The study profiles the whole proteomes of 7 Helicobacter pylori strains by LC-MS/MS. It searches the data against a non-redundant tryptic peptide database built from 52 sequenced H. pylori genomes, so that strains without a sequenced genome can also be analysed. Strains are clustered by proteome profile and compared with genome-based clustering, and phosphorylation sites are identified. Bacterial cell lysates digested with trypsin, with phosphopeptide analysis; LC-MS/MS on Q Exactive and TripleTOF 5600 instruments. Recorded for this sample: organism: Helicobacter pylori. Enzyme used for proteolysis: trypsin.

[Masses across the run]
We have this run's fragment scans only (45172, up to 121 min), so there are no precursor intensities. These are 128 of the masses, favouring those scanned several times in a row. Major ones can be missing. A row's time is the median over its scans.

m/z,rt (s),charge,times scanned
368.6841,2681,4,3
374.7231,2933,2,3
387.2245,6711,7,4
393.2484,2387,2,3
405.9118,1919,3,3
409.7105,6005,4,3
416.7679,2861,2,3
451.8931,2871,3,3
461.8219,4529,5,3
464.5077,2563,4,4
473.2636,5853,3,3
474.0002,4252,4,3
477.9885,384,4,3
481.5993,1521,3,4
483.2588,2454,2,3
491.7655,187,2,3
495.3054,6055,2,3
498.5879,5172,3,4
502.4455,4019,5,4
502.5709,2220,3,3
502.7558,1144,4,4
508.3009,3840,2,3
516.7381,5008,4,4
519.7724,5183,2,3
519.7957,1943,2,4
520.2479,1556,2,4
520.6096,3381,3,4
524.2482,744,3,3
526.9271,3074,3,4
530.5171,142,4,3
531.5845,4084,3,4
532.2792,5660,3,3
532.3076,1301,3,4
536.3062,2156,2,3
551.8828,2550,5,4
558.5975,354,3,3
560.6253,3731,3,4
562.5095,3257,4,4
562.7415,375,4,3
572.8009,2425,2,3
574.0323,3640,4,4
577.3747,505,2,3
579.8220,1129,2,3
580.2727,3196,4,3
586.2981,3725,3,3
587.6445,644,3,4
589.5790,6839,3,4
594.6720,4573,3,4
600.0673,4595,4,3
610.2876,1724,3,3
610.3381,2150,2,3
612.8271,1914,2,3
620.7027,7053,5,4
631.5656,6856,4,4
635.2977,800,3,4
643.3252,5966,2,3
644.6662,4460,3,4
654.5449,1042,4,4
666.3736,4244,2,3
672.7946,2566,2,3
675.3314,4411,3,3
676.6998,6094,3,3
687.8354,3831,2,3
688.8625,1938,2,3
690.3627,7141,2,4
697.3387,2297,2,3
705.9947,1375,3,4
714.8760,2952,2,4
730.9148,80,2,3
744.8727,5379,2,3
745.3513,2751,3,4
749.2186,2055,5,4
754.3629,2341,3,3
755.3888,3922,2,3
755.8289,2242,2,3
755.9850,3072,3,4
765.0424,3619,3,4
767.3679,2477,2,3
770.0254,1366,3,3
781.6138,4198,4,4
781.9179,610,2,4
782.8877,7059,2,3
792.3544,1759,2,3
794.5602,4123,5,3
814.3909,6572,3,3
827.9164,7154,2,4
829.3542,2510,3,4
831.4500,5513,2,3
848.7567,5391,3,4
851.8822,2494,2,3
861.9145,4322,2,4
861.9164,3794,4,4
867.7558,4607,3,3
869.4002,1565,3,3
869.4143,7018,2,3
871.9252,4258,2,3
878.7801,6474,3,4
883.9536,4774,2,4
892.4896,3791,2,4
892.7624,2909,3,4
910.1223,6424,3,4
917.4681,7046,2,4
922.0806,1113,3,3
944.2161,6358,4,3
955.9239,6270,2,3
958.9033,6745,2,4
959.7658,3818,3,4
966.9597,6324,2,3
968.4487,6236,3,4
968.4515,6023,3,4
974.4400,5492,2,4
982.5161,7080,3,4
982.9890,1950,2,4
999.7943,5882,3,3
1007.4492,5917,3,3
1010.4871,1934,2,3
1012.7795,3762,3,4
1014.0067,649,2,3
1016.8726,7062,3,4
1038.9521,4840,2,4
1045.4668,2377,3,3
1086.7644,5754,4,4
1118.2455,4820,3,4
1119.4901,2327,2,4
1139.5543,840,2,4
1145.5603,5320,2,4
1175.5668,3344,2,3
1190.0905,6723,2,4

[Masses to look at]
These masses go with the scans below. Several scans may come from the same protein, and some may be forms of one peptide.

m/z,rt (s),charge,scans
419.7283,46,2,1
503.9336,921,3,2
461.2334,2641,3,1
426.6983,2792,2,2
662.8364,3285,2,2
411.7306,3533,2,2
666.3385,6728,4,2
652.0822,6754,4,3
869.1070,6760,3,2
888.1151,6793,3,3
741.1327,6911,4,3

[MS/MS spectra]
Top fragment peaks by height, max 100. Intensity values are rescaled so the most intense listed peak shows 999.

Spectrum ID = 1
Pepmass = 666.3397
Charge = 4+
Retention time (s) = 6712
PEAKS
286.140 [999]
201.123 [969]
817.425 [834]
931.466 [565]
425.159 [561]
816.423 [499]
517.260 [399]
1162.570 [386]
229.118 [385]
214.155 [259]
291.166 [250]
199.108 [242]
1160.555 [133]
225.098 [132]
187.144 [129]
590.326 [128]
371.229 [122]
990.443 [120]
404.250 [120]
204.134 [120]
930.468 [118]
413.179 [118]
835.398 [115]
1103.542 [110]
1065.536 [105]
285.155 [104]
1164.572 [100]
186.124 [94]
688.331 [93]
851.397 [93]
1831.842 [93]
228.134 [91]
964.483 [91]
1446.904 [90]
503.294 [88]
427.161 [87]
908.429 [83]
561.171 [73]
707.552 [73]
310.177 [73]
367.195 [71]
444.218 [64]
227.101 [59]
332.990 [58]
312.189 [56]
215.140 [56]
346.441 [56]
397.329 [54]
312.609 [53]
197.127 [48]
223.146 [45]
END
Best hit: SHNQH(cam)SIEIGVQIPTIYNTYYK
Certainty: very low, 25%
Could also be: SHNQHSIE(cam)IGVQIPTIYNTYYK, very low, 10%
The peaks do not settle the modification site.
Peak annotations for the leading candidate:
b2	225.10
y2	310.18
y5	688.33
y6	851.40
y7	964.48
b8	990.44
y8	1065.54
b9	1103.54
b10	1160.56
y9	1162.57

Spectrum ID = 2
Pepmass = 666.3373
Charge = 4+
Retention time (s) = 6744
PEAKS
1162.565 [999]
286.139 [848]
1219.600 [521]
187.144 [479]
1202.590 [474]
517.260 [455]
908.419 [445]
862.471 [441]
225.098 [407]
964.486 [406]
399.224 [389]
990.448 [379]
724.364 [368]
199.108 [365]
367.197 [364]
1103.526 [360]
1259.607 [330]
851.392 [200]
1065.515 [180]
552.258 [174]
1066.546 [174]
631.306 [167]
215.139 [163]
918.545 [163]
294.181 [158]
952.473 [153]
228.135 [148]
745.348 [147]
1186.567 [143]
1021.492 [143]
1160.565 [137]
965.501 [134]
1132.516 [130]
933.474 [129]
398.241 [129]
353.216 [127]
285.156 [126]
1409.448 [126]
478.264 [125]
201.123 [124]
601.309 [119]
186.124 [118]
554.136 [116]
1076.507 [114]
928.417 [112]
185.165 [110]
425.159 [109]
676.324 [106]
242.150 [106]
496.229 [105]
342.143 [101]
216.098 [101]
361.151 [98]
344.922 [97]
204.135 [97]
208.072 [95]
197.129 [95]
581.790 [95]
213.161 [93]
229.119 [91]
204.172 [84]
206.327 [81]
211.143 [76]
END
Best hit: SHNQHSIEIGVQIPTIYNTYYK(cam)
Certainty: very low, 30%
Peak annotations:
y1-H2O	186.12
y1	204.14
b2	225.10
internal GVQ	285.16
y2	367.20
internal IGVQ	398.24
internal EIGV	399.22
b10^2	552.26
y9-H2O^2	601.31
y4	631.31
y5	745.35
y6	908.42
y7	1021.49
b10	1103.53
b11	1202.59
y9	1219.60

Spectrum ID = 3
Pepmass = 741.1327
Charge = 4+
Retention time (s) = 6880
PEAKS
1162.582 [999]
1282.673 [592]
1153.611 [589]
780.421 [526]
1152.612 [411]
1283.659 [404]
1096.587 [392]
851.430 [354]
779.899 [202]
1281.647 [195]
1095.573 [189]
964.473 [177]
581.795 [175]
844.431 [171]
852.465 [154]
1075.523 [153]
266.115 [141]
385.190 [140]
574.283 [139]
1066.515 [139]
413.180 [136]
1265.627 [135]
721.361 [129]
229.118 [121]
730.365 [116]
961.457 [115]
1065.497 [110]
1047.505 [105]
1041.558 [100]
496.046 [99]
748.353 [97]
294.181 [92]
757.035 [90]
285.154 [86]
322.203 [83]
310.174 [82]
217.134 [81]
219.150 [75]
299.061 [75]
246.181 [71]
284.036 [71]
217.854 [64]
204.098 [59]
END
Best hit: DLKSHNQHSIEIGVQIPTIYNTYYK
Certainty: high, 90%
Peak annotations:
b2	229.12
internal GVQ	285.15
y2	310.17
y4	574.28
y9^2	581.80
b13-H2O^2	721.36
b13^2	730.37
b14^2	779.90
y13^2	780.42
y7	964.47
b9	1047.51
y9	1162.58

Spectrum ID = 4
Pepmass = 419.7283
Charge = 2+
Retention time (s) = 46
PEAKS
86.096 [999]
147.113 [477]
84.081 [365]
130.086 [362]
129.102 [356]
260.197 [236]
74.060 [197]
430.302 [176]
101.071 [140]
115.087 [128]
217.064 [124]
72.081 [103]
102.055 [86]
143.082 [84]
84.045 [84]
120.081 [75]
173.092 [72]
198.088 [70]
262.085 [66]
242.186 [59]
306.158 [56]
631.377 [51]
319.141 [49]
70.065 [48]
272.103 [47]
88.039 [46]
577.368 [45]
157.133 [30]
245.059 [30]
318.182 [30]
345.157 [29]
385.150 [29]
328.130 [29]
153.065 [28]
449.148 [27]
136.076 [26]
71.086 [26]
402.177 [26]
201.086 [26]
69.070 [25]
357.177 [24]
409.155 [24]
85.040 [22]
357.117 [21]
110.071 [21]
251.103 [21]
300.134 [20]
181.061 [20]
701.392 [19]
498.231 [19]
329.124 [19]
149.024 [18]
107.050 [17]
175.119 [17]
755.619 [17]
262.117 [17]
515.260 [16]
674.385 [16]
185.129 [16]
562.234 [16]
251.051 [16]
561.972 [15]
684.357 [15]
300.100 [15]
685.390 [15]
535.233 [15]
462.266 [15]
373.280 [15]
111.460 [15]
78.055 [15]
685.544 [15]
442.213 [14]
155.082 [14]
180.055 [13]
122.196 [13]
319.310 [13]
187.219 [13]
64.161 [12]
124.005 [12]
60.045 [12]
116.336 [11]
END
Best hit: M(ox)NFGILK
Certainty: very high, 99%
Peak annotations:
imm K-NH3	84.08
imm L/I	86.10
imm F	120.08
y1-H2O	129.10
y1-NH3	130.09
y1	147.11
b2-CH4SO	198.09
y2-H2O	242.19
b2-NH3	245.06
y2	260.20
b2	262.09
internal NF	262.12
internal FGI	318.18
internal NFG	319.14
b3-CH4SO	345.16
y3	373.28
b4-CH4SO	402.18
b3	409.16
y4	430.30
b4-NH3	449.15
b5-CH4SO	515.26
b5-NH3	562.23
y5	577.37
y6-NH3	674.39

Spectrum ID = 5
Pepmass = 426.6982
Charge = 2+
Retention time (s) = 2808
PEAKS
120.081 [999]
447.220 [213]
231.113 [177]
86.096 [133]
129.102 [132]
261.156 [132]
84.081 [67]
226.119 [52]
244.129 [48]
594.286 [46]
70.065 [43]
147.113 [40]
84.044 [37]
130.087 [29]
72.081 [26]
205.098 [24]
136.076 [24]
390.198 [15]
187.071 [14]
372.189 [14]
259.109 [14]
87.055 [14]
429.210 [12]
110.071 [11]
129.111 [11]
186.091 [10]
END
Best hit: (pyro)-QFFGENK
Certainty: very high, 99%
Peak annotations:
a1	84.04
imm K-NH3	84.08
imm N	87.06
imm F	120.08
y1-H2O	129.10
y1-NH3	130.09
y1	147.11
internal GE	187.07
internal FG	205.10
a2	231.11
y2-NH3	244.13
b2	259.11
y2	261.16
y3-H2O	372.19
y3	390.20
y4-H2O	429.21
y4	447.22
y5	594.29

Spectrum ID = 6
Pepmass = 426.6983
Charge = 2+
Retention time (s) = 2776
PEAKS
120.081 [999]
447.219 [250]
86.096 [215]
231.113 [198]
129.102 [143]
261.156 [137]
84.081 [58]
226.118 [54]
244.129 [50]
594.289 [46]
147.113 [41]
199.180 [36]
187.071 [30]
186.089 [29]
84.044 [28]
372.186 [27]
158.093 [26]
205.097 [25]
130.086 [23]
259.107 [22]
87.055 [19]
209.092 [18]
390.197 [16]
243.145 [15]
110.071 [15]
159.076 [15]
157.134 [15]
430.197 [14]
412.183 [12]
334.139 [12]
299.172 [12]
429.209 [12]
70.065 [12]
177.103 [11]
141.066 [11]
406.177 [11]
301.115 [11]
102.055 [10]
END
The same precursor as scan 5. Recurring here: that scan's b2, y1, y2, y3, y4 and y5.
Best hit: (pyro)-QFFGENK
Certainty: very high, 99%
Peak annotations:
a1	84.04
imm K-NH3	84.08
imm N	87.06
imm E	102.06
imm F	120.08
y1-H2O	129.10
y1-NH3	130.09
y1	147.11
internal GE-CO	159.08
internal FG-CO	177.10
internal GE	187.07
internal FG	205.10
a2	231.11
y2-H2O	243.15
y2-NH3	244.13
b2	259.11
y2	261.16
internal GEN	301.12
internal FGE	334.14
y3-H2O	372.19
y3	390.20
b3	406.18
y4-H2O	429.21
y4-NH3	430.20
y4	447.22
y5	594.29

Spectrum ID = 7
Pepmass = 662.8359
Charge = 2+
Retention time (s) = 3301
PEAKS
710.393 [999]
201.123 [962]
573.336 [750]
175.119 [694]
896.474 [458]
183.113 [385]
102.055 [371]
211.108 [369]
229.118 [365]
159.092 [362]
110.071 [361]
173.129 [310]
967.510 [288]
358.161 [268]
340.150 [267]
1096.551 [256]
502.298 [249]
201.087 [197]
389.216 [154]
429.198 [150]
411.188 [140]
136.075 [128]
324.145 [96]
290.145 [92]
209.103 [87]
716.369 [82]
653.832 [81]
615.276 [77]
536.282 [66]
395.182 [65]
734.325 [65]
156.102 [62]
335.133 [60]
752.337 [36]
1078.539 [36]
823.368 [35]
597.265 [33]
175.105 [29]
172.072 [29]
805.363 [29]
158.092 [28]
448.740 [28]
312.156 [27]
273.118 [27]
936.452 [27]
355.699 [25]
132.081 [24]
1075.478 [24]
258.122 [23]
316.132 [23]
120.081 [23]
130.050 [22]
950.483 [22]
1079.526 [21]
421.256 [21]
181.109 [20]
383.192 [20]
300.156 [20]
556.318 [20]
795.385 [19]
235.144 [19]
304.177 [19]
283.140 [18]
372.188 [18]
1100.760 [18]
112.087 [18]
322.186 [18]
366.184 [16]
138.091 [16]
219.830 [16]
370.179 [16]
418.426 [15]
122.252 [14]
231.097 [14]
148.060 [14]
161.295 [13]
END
Best hit: EVEAWHALVDR
Certainty: very high, 99%
Peak annotations:
a1	102.06
imm H	110.07
imm R-NH3	112.09
y1-NH3	158.09
imm W	159.09
y1	175.12
internal HA-CO	181.11
internal EA	201.09
a2	201.12
internal HA	209.10
b2-H2O	211.11
b2	229.12
internal AW	258.12
y2-NH3	273.12
y2	290.15
internal VEA	300.16
internal HAL	322.19
internal WH	324.15
b3-H2O	340.15
y6^2	355.70
b3	358.16
y3-NH3	372.19
y3	389.22
internal AWH	395.18
b4-H2O	411.19
internal HALV	421.26
b4	429.20
y7^2	448.74
y4	502.30
y5	573.34
b5-H2O	597.27
b5	615.28
parent-H2O^2	653.83
y6	710.39
b6-H2O	734.33
b6	752.34
b7-H2O	805.36
b7	823.37
y7	896.47
b8	936.45
y8-NH3	950.48
y8	967.51
y9-H2O	1078.54
y9-NH3	1079.53
y9	1096.55

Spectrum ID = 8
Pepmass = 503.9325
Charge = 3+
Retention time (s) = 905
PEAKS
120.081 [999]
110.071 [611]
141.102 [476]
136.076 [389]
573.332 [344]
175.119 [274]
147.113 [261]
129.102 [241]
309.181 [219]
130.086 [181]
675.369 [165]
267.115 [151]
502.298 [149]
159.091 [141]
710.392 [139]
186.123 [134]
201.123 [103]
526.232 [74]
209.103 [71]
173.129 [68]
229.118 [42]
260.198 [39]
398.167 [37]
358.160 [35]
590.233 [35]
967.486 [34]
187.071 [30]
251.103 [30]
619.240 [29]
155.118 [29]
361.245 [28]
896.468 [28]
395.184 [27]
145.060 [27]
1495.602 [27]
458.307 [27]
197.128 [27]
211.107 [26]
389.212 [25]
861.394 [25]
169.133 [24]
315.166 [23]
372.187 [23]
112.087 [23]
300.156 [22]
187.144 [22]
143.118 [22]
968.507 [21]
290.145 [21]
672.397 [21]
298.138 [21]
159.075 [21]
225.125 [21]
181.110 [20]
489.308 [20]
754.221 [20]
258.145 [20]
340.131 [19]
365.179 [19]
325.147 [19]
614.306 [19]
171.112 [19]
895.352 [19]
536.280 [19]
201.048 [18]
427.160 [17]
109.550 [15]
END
Best hit: (cam)-KEVEAWHALVDR
Certainty: very low, 35%
Could also be: K(cam)EVEAWHALVDR, very low, 30%; KE(cam)VEAWHALVDR, very low, 20%
The peaks do not settle the modification site.
Peak annotations for the leading candidate:
imm H	110.07
imm R-NH3	112.09
imm W	159.09
y1	175.12
b1	186.12
y2	290.15
b2-NH3	298.14
internal VEA	300.16
b2	315.17
internal EVE	358.16
y3-NH3	372.19
y3	389.21
internal AWH	395.18
y4	502.30
y5	573.33
b5	614.31
y6	710.39
y7	896.47

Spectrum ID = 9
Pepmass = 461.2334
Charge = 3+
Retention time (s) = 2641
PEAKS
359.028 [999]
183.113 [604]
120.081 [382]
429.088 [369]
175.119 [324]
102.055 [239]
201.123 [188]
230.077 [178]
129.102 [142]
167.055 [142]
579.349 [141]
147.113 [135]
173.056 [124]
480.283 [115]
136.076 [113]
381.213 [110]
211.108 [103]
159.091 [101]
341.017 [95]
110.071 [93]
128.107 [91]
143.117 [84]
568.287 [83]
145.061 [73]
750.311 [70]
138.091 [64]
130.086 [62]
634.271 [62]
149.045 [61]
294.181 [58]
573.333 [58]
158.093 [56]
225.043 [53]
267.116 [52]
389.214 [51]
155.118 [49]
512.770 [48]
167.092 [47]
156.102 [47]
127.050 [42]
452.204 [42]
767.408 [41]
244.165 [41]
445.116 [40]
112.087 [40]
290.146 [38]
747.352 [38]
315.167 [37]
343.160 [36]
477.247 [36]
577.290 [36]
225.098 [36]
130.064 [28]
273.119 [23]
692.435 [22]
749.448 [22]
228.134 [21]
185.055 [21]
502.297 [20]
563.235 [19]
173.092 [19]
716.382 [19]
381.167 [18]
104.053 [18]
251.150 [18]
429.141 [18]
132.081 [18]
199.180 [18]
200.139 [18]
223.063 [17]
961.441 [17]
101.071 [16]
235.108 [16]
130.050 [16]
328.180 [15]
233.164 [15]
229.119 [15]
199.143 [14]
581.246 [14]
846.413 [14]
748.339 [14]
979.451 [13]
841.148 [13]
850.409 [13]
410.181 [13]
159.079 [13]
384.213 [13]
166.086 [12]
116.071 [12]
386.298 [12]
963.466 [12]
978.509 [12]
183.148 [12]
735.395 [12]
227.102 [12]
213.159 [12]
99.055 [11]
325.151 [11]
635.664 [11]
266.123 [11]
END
Relative to scan 7, this peptide measures about 57.02 Da heavier. Shared peaks include scan 7's b2, y1, y2, y3, y4 and y5. Moved by the same mass, divided by the ion's charge: scan 7's y6 to 767.41, y6^2 to 384.21, y7^2 to 477.25.
Best hit: EVEAWH(cam)ALVDR
Certainty: high, 90%
Peak annotations:
a1	102.06
imm H	110.07
imm R-NH3	112.09
y1-NH3	158.09
imm W	159.09
y1	175.12
a2	201.12
b2-H2O	211.11
b2	229.12
y2-NH3	273.12
y2	290.15
y6^2	384.21
y3	389.21
internal AWH(cam)	452.20
y7^2	477.25
y4	502.30
y8^2	512.77
y9-H2O^2	568.29
y5	573.33
y9^2	577.29
internal EAWH(cam)	581.25
y6	767.41

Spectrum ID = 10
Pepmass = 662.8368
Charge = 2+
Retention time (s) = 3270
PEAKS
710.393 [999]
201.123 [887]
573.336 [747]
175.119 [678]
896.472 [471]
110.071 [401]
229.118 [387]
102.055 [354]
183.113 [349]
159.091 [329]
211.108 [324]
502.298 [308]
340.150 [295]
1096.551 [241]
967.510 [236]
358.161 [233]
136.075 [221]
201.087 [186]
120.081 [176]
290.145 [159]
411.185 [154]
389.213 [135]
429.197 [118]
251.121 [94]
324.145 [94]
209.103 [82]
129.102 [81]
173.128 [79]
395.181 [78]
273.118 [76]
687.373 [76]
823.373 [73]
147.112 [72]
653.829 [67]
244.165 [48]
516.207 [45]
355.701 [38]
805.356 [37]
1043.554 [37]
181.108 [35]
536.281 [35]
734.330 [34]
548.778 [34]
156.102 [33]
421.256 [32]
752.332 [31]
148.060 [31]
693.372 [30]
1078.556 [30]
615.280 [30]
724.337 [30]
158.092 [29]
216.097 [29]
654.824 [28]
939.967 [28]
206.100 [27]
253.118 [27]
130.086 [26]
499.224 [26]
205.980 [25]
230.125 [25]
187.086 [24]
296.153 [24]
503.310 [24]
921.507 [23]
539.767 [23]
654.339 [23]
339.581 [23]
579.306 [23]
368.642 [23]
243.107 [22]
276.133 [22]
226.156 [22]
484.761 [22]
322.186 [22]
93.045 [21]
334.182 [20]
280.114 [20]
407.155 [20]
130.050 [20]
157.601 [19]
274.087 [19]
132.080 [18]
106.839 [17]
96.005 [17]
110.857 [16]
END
The same precursor as scan 7. Recurring here: that scan's y3, y4, y5, y6, y6^2, y7, y8 and y9.
Best hit: EVEAWHALVDR
Certainty: very high, 99%
Peak annotations:
a1	102.06
imm H	110.07
y1-NH3	158.09
imm W	159.09
y1	175.12
internal HA-CO	181.11
internal EA	201.09
a2	201.12
internal HA	209.10
b2-H2O	211.11
b2	229.12
y2-NH3	273.12
y2	290.15
internal HAL	322.19
internal WH	324.15
b3-H2O	340.15
y6^2	355.70
b3	358.16
y3	389.21
internal AWH	395.18
b4-H2O	411.19
internal HALV	421.26
b4	429.20
y4	502.30
y9^2	548.78
y5	573.34
b5	615.28
parent-H2O^2	653.83
y6-NH3	693.37
y6	710.39
a6	724.34
b6-H2O	734.33
b6	752.33
b7-H2O	805.36
b7	823.37
y7	896.47
y8	967.51
y9	1096.55

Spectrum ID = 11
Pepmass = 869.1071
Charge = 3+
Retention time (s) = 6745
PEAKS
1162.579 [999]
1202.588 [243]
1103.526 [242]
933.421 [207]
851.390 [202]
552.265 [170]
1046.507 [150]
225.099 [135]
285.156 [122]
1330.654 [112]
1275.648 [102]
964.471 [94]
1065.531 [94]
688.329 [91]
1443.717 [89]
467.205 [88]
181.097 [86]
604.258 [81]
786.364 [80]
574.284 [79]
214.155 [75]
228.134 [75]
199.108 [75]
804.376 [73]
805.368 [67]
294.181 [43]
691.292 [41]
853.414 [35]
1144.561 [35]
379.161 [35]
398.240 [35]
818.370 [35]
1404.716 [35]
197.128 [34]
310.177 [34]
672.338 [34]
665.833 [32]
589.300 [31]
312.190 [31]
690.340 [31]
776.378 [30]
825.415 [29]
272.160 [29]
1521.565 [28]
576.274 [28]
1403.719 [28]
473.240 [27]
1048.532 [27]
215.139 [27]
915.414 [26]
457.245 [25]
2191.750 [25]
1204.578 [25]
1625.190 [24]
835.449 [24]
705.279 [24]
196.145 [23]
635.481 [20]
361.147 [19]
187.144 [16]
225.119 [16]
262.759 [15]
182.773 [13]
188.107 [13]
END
Compared with scan 3, this peptide measures about 356.20 Da lighter. Shared peaks include scan 3's y2, y4, y7 and y9. Shifted by that mass, divided by the ion's charge: that scan's b9 to 691.29 (b6 here), b13^2 to 552.27 (b10^2 here).
Best hit: SHNQHSIEIGVQIPTIYNTYYK
Certainty: very high, 99%
Peak annotations:
internal PT-H2O	181.10
internal TI-CO	187.14
internal TI-H2O	197.13
internal PT	199.11
internal TI	215.14
b2	225.10
internal VQ	228.13
internal GVQ	285.16
internal IPT-H2O	294.18
y2	310.18
internal IPT	312.19
internal YNT	379.16
internal IGVQ	398.24
b4	467.21
y3	473.24
b10^2	552.27
y4	574.28
internal PTIYN	589.30
b5	604.26
b12^2	665.83
y5	688.33
b6	691.29
a7	776.38
b7-H2O	786.36
b7	804.38
y6	851.39
b8-H2O	915.41
b8	933.42
y7	964.47
b9	1046.51
y8	1065.53
b10	1103.53
y9-H2O	1144.56
y9	1162.58
b11	1202.59
y10	1275.65
b12	1330.65
y11	1403.72
y11+i	1404.72
b13	1443.72

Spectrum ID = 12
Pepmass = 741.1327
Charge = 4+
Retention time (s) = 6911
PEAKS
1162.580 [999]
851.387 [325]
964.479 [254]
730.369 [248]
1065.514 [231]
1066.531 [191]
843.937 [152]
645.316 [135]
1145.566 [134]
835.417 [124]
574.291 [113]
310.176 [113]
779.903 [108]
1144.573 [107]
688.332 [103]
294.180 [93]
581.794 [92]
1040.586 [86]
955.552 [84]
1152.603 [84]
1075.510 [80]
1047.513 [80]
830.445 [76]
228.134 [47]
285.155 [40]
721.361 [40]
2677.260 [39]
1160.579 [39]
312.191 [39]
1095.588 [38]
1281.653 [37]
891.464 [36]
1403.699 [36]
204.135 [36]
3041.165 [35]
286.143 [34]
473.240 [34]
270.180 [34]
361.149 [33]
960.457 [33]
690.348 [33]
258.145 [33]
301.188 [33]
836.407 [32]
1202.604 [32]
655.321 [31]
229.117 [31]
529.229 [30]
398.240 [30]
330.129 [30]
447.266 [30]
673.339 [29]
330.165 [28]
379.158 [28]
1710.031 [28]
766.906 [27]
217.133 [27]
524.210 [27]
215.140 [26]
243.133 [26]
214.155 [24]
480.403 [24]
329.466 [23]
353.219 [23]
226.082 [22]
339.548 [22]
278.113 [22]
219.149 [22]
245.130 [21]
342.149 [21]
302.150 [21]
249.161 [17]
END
The same precursor as scan 3. Shared peaks include that scan's b9, b13^2, b14^2, y2, y4, y7, y9 and y9^2.
Best hit: DLKSHNQHSIEIGVQIPTIYNTYYK
Certainty: very high, 99%
Peak annotations:
internal TI	215.14
internal VQ	228.13
b2	229.12
internal IE	243.13
internal IGV	270.18
internal YN	278.11
internal GVQ	285.16
internal IPT-H2O	294.18
y2	310.18
internal IPT	312.19
internal SIE	330.17
internal YNT-H2O	361.15
internal YNT	379.16
internal IGVQ	398.24
y3	473.24
y4	574.29
y9^2	581.79
b11^2	645.32
y5	688.33
internal PTIYNT	690.35
b13-H2O^2	721.36
b13^2	730.37
b14^2	779.90
b15-NH3^2	835.42
b15^2	843.94
y6	851.39
b16-H2O^2	891.46
b8	960.46
y7	964.48
b9	1047.51
y8	1065.51
y9-H2O	1144.57
y9-NH3	1145.57
b10	1160.58
y9	1162.58

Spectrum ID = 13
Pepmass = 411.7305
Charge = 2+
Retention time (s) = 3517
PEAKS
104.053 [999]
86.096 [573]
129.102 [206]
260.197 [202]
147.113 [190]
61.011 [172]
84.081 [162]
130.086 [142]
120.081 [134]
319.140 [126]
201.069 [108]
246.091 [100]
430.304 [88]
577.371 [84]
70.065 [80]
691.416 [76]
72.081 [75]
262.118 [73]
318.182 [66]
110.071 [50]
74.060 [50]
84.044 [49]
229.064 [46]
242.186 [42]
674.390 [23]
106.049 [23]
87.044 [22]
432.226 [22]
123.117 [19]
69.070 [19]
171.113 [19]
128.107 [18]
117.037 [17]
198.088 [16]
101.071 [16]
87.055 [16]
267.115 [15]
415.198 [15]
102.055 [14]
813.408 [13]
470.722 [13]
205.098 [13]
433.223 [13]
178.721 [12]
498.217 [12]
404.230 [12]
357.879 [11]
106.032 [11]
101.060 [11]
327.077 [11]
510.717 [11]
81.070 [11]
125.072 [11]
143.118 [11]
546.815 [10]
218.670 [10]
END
Relative to scan 4, the neutral mass is about 16.00 Da lighter. Shared peaks include that scan's y1, y2, y4 and y5. Moved by the same mass: scan 4's b2 to 246.09.
Best hit: MNFGILK
Certainty: very high, 99%
Peak annotations:
imm K-NH3	84.08
imm L/I	86.10
imm N	87.06
imm M	104.05
imm F	120.08
y1-H2O	129.10
y1-NH3	130.09
internal GI-CO	143.12
y1	147.11
internal GI	171.11
internal FG	205.10
b2-NH3	229.06
y2-H2O	242.19
b2	246.09
y2	260.20
internal NF	262.12
internal FGI	318.18
internal NFG	319.14
y4	430.30
internal NFGI	432.23
y5	577.37
y6-NH3	674.39
y6	691.42

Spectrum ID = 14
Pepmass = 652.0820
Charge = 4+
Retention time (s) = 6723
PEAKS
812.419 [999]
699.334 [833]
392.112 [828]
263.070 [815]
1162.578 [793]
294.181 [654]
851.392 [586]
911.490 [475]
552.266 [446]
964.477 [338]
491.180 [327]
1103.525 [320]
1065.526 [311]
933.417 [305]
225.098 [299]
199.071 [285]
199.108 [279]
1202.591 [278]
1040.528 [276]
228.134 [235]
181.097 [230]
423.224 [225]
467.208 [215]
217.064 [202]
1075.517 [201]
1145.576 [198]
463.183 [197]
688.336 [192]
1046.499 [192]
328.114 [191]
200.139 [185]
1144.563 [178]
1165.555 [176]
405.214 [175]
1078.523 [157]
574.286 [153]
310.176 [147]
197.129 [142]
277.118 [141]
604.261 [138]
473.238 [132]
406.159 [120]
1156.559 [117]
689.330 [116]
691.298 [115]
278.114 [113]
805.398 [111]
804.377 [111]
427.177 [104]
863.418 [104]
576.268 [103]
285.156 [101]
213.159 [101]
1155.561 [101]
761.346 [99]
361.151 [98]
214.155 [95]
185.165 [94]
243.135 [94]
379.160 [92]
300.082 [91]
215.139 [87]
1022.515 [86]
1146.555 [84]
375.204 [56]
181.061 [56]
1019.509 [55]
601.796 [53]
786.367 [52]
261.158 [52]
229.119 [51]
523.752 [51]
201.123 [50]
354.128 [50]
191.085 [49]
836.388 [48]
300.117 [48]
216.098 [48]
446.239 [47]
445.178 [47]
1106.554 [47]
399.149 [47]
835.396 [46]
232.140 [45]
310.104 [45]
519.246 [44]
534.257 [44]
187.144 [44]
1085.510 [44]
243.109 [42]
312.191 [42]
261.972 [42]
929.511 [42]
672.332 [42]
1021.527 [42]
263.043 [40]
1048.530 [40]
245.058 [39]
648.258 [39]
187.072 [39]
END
The same neutral mass as scan 11, in a different charge state and at about the same time. The peaks in common include scan 11's y2, y3, y4, y5, y6, y7, y8 and y9.
Best hit: SHNQHSIEIGVQIPTIYNTYYK
Certainty: very high, 99%
Peak annotations:
b2	225.10
internal GVQ	285.16
internal IPT-H2O	294.18
y2	310.18
internal IPT	312.19
internal YNT-H2O	361.15
internal YNT	379.16
y3	473.24
b9^2	523.75
b10^2	552.27
y4	574.29
a5	576.27
b11^2	601.80
b5	604.26
y5	688.34
b6	691.30
b7-H2O	786.37
b7	804.38
b15-H2O^2	812.42
y6	851.39
b8	933.42
y7	964.48
b9	1046.50
y8	1065.53
b10-H2O	1085.51
b10	1103.53
y9-H2O	1144.56
y9-H2O+i	1145.58
y9	1162.58
b11	1202.59

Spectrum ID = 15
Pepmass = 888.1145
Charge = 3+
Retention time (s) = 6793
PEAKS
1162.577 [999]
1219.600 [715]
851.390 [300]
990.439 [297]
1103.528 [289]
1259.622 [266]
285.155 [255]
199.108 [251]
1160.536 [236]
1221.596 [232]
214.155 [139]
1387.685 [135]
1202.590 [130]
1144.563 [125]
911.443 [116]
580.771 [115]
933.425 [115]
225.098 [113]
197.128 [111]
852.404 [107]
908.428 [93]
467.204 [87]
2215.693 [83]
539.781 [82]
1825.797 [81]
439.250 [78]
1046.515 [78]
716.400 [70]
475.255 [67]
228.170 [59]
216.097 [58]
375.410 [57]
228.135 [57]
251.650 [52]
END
Best hit: SHNQH(cam)SIEIGVQIPTIYNTYYK
Certainty: very low, 30%
Could also be: SHNQHSIE(cam)IGVQIPTIYNTYYK, very low, 10%
The peaks do not settle the modification site.
Peak annotations for the leading candidate:
internal PT	199.11
internal NT	216.10
b2	225.10
internal VQ	228.14
internal GVQ	285.16
b4	467.20
internal PTIY	475.26
b10^2	580.77
y6	851.39
b8	990.44
b9	1103.53
y9-H2O	1144.56
b10	1160.54
y9	1162.58
y20^2	1219.60
b11	1259.62
b12	1387.69

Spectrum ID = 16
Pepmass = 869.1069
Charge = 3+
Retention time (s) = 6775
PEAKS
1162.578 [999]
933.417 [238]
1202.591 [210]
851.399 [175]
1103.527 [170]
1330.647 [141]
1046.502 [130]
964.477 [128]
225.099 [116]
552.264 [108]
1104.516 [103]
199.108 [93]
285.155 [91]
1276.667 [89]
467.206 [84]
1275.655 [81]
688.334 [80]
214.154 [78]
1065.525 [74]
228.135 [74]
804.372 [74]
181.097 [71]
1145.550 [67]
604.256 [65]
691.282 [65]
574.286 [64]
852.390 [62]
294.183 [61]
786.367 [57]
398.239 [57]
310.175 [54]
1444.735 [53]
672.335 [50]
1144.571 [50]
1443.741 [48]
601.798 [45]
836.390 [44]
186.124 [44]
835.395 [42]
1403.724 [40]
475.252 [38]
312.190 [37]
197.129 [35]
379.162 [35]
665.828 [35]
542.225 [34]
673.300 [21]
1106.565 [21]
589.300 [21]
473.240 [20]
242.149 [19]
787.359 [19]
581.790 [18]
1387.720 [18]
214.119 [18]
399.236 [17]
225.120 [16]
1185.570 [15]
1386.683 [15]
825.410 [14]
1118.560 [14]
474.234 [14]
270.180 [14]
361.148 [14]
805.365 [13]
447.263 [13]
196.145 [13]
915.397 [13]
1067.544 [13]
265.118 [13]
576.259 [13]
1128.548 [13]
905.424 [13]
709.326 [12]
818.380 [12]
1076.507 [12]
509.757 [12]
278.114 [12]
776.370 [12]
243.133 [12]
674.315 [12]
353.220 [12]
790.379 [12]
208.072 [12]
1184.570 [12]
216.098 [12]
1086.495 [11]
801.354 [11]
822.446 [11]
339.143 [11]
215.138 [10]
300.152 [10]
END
Same neutral mass as scan 14, at another charge. The peaks in common include that scan's y2, y3, y4, y5, y6, y7, y8 and y9.
Best hit: SHNQHSIEIGVQIPTIYNTYYK
Certainty: very high, 99%
Peak annotations:
internal PT-H2O	181.10
internal TI-H2O	197.13
internal PT	199.11
internal QI-CO	214.15
internal TI	215.14
internal NT	216.10
b2	225.10
internal VQ	228.14
internal QI	242.15
internal IE	243.13
internal TY	265.12
internal IGV	270.18
internal YN	278.11
internal GVQ	285.16
internal IPT-H2O	294.18
y2	310.18
internal IPT	312.19
b3	339.14
internal YNT-H2O	361.15
internal YNT	379.16
internal IGVQ	398.24
b4	467.21
y3	473.24
y7-NH3^2	474.23
internal PTIY	475.25
internal YNTY	542.23
b10^2	552.26
y4	574.29
y9^2	581.79
internal PTIYN	589.30
b11^2	601.80
b5	604.26
b12^2	665.83
y5	688.33
b6	691.28
b7-H2O	786.37
b7-NH3	787.36
b7	804.37
y6	851.40
a8	905.42
b8-H2O	915.40
b8	933.42
y7	964.48
b9	1046.50
y8	1065.53
b10-NH3	1086.50
b10	1103.53
y9-H2O	1144.57
y9-NH3	1145.55
y9	1162.58
b11-H2O	1184.57
b11-NH3	1185.57
b11	1202.59
y10	1275.66
y10+i	1276.67
b12	1330.65
y11-NH3	1386.68
y11	1403.72
b13	1443.74
b13+i	1444.74

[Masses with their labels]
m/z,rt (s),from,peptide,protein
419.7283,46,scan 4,M(ox)NFGILK,Membrane protein (A0A1A9H8U9)
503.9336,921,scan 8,(cam)-KEVEAWHALVDR (site uncertain),rpsF
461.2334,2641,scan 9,EVEAWH(cam)ALVDR,rpsF
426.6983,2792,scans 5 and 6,(pyro)-QFFGENK,Membrane protein (A0A1A9H8U9)
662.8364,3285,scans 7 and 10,EVEAWHALVDR,rpsF
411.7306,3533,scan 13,MNFGILK,Membrane protein (A0A1A9H8U9)
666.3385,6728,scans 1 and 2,SHNQHSIEIGVQIPTIYNTYYK(cam) (only a guess),"Membrane protein (A0A1A9H8U9), if the peptide is right"
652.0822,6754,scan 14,SHNQHSIEIGVQIPTIYNTYYK,Membrane protein (A0A1A9H8U9)
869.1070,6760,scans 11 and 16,SHNQHSIEIGVQIPTIYNTYYK,Membrane protein (A0A1A9H8U9)
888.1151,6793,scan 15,SHNQH(cam)SIEIGVQIPTIYNTYYK (only a guess),"Membrane protein (A0A1A9H8U9), if the peptide is right"
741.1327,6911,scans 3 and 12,DLKSHNQHSIEIGVQIPTIYNTYYK,Membrane protein (A0A1A9H8U9)

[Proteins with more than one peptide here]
- Scans 3, 4, 5, 6, 11, 12, 13, 14 and 16: 4 peptides of Membrane protein (AA973_04150, A0A1A9H8U9). These scans cover residues 367-373, 468-474 and 476-500 of its 522 residues. Scans 1, 2 and 15 may belong here too.
- Scans 7, 8, 9 and 10: 2 peptides of Small ribosomal subunit protein bS6 (rpsF, P56013). These scans cover residues 97-108 of its 142 residues.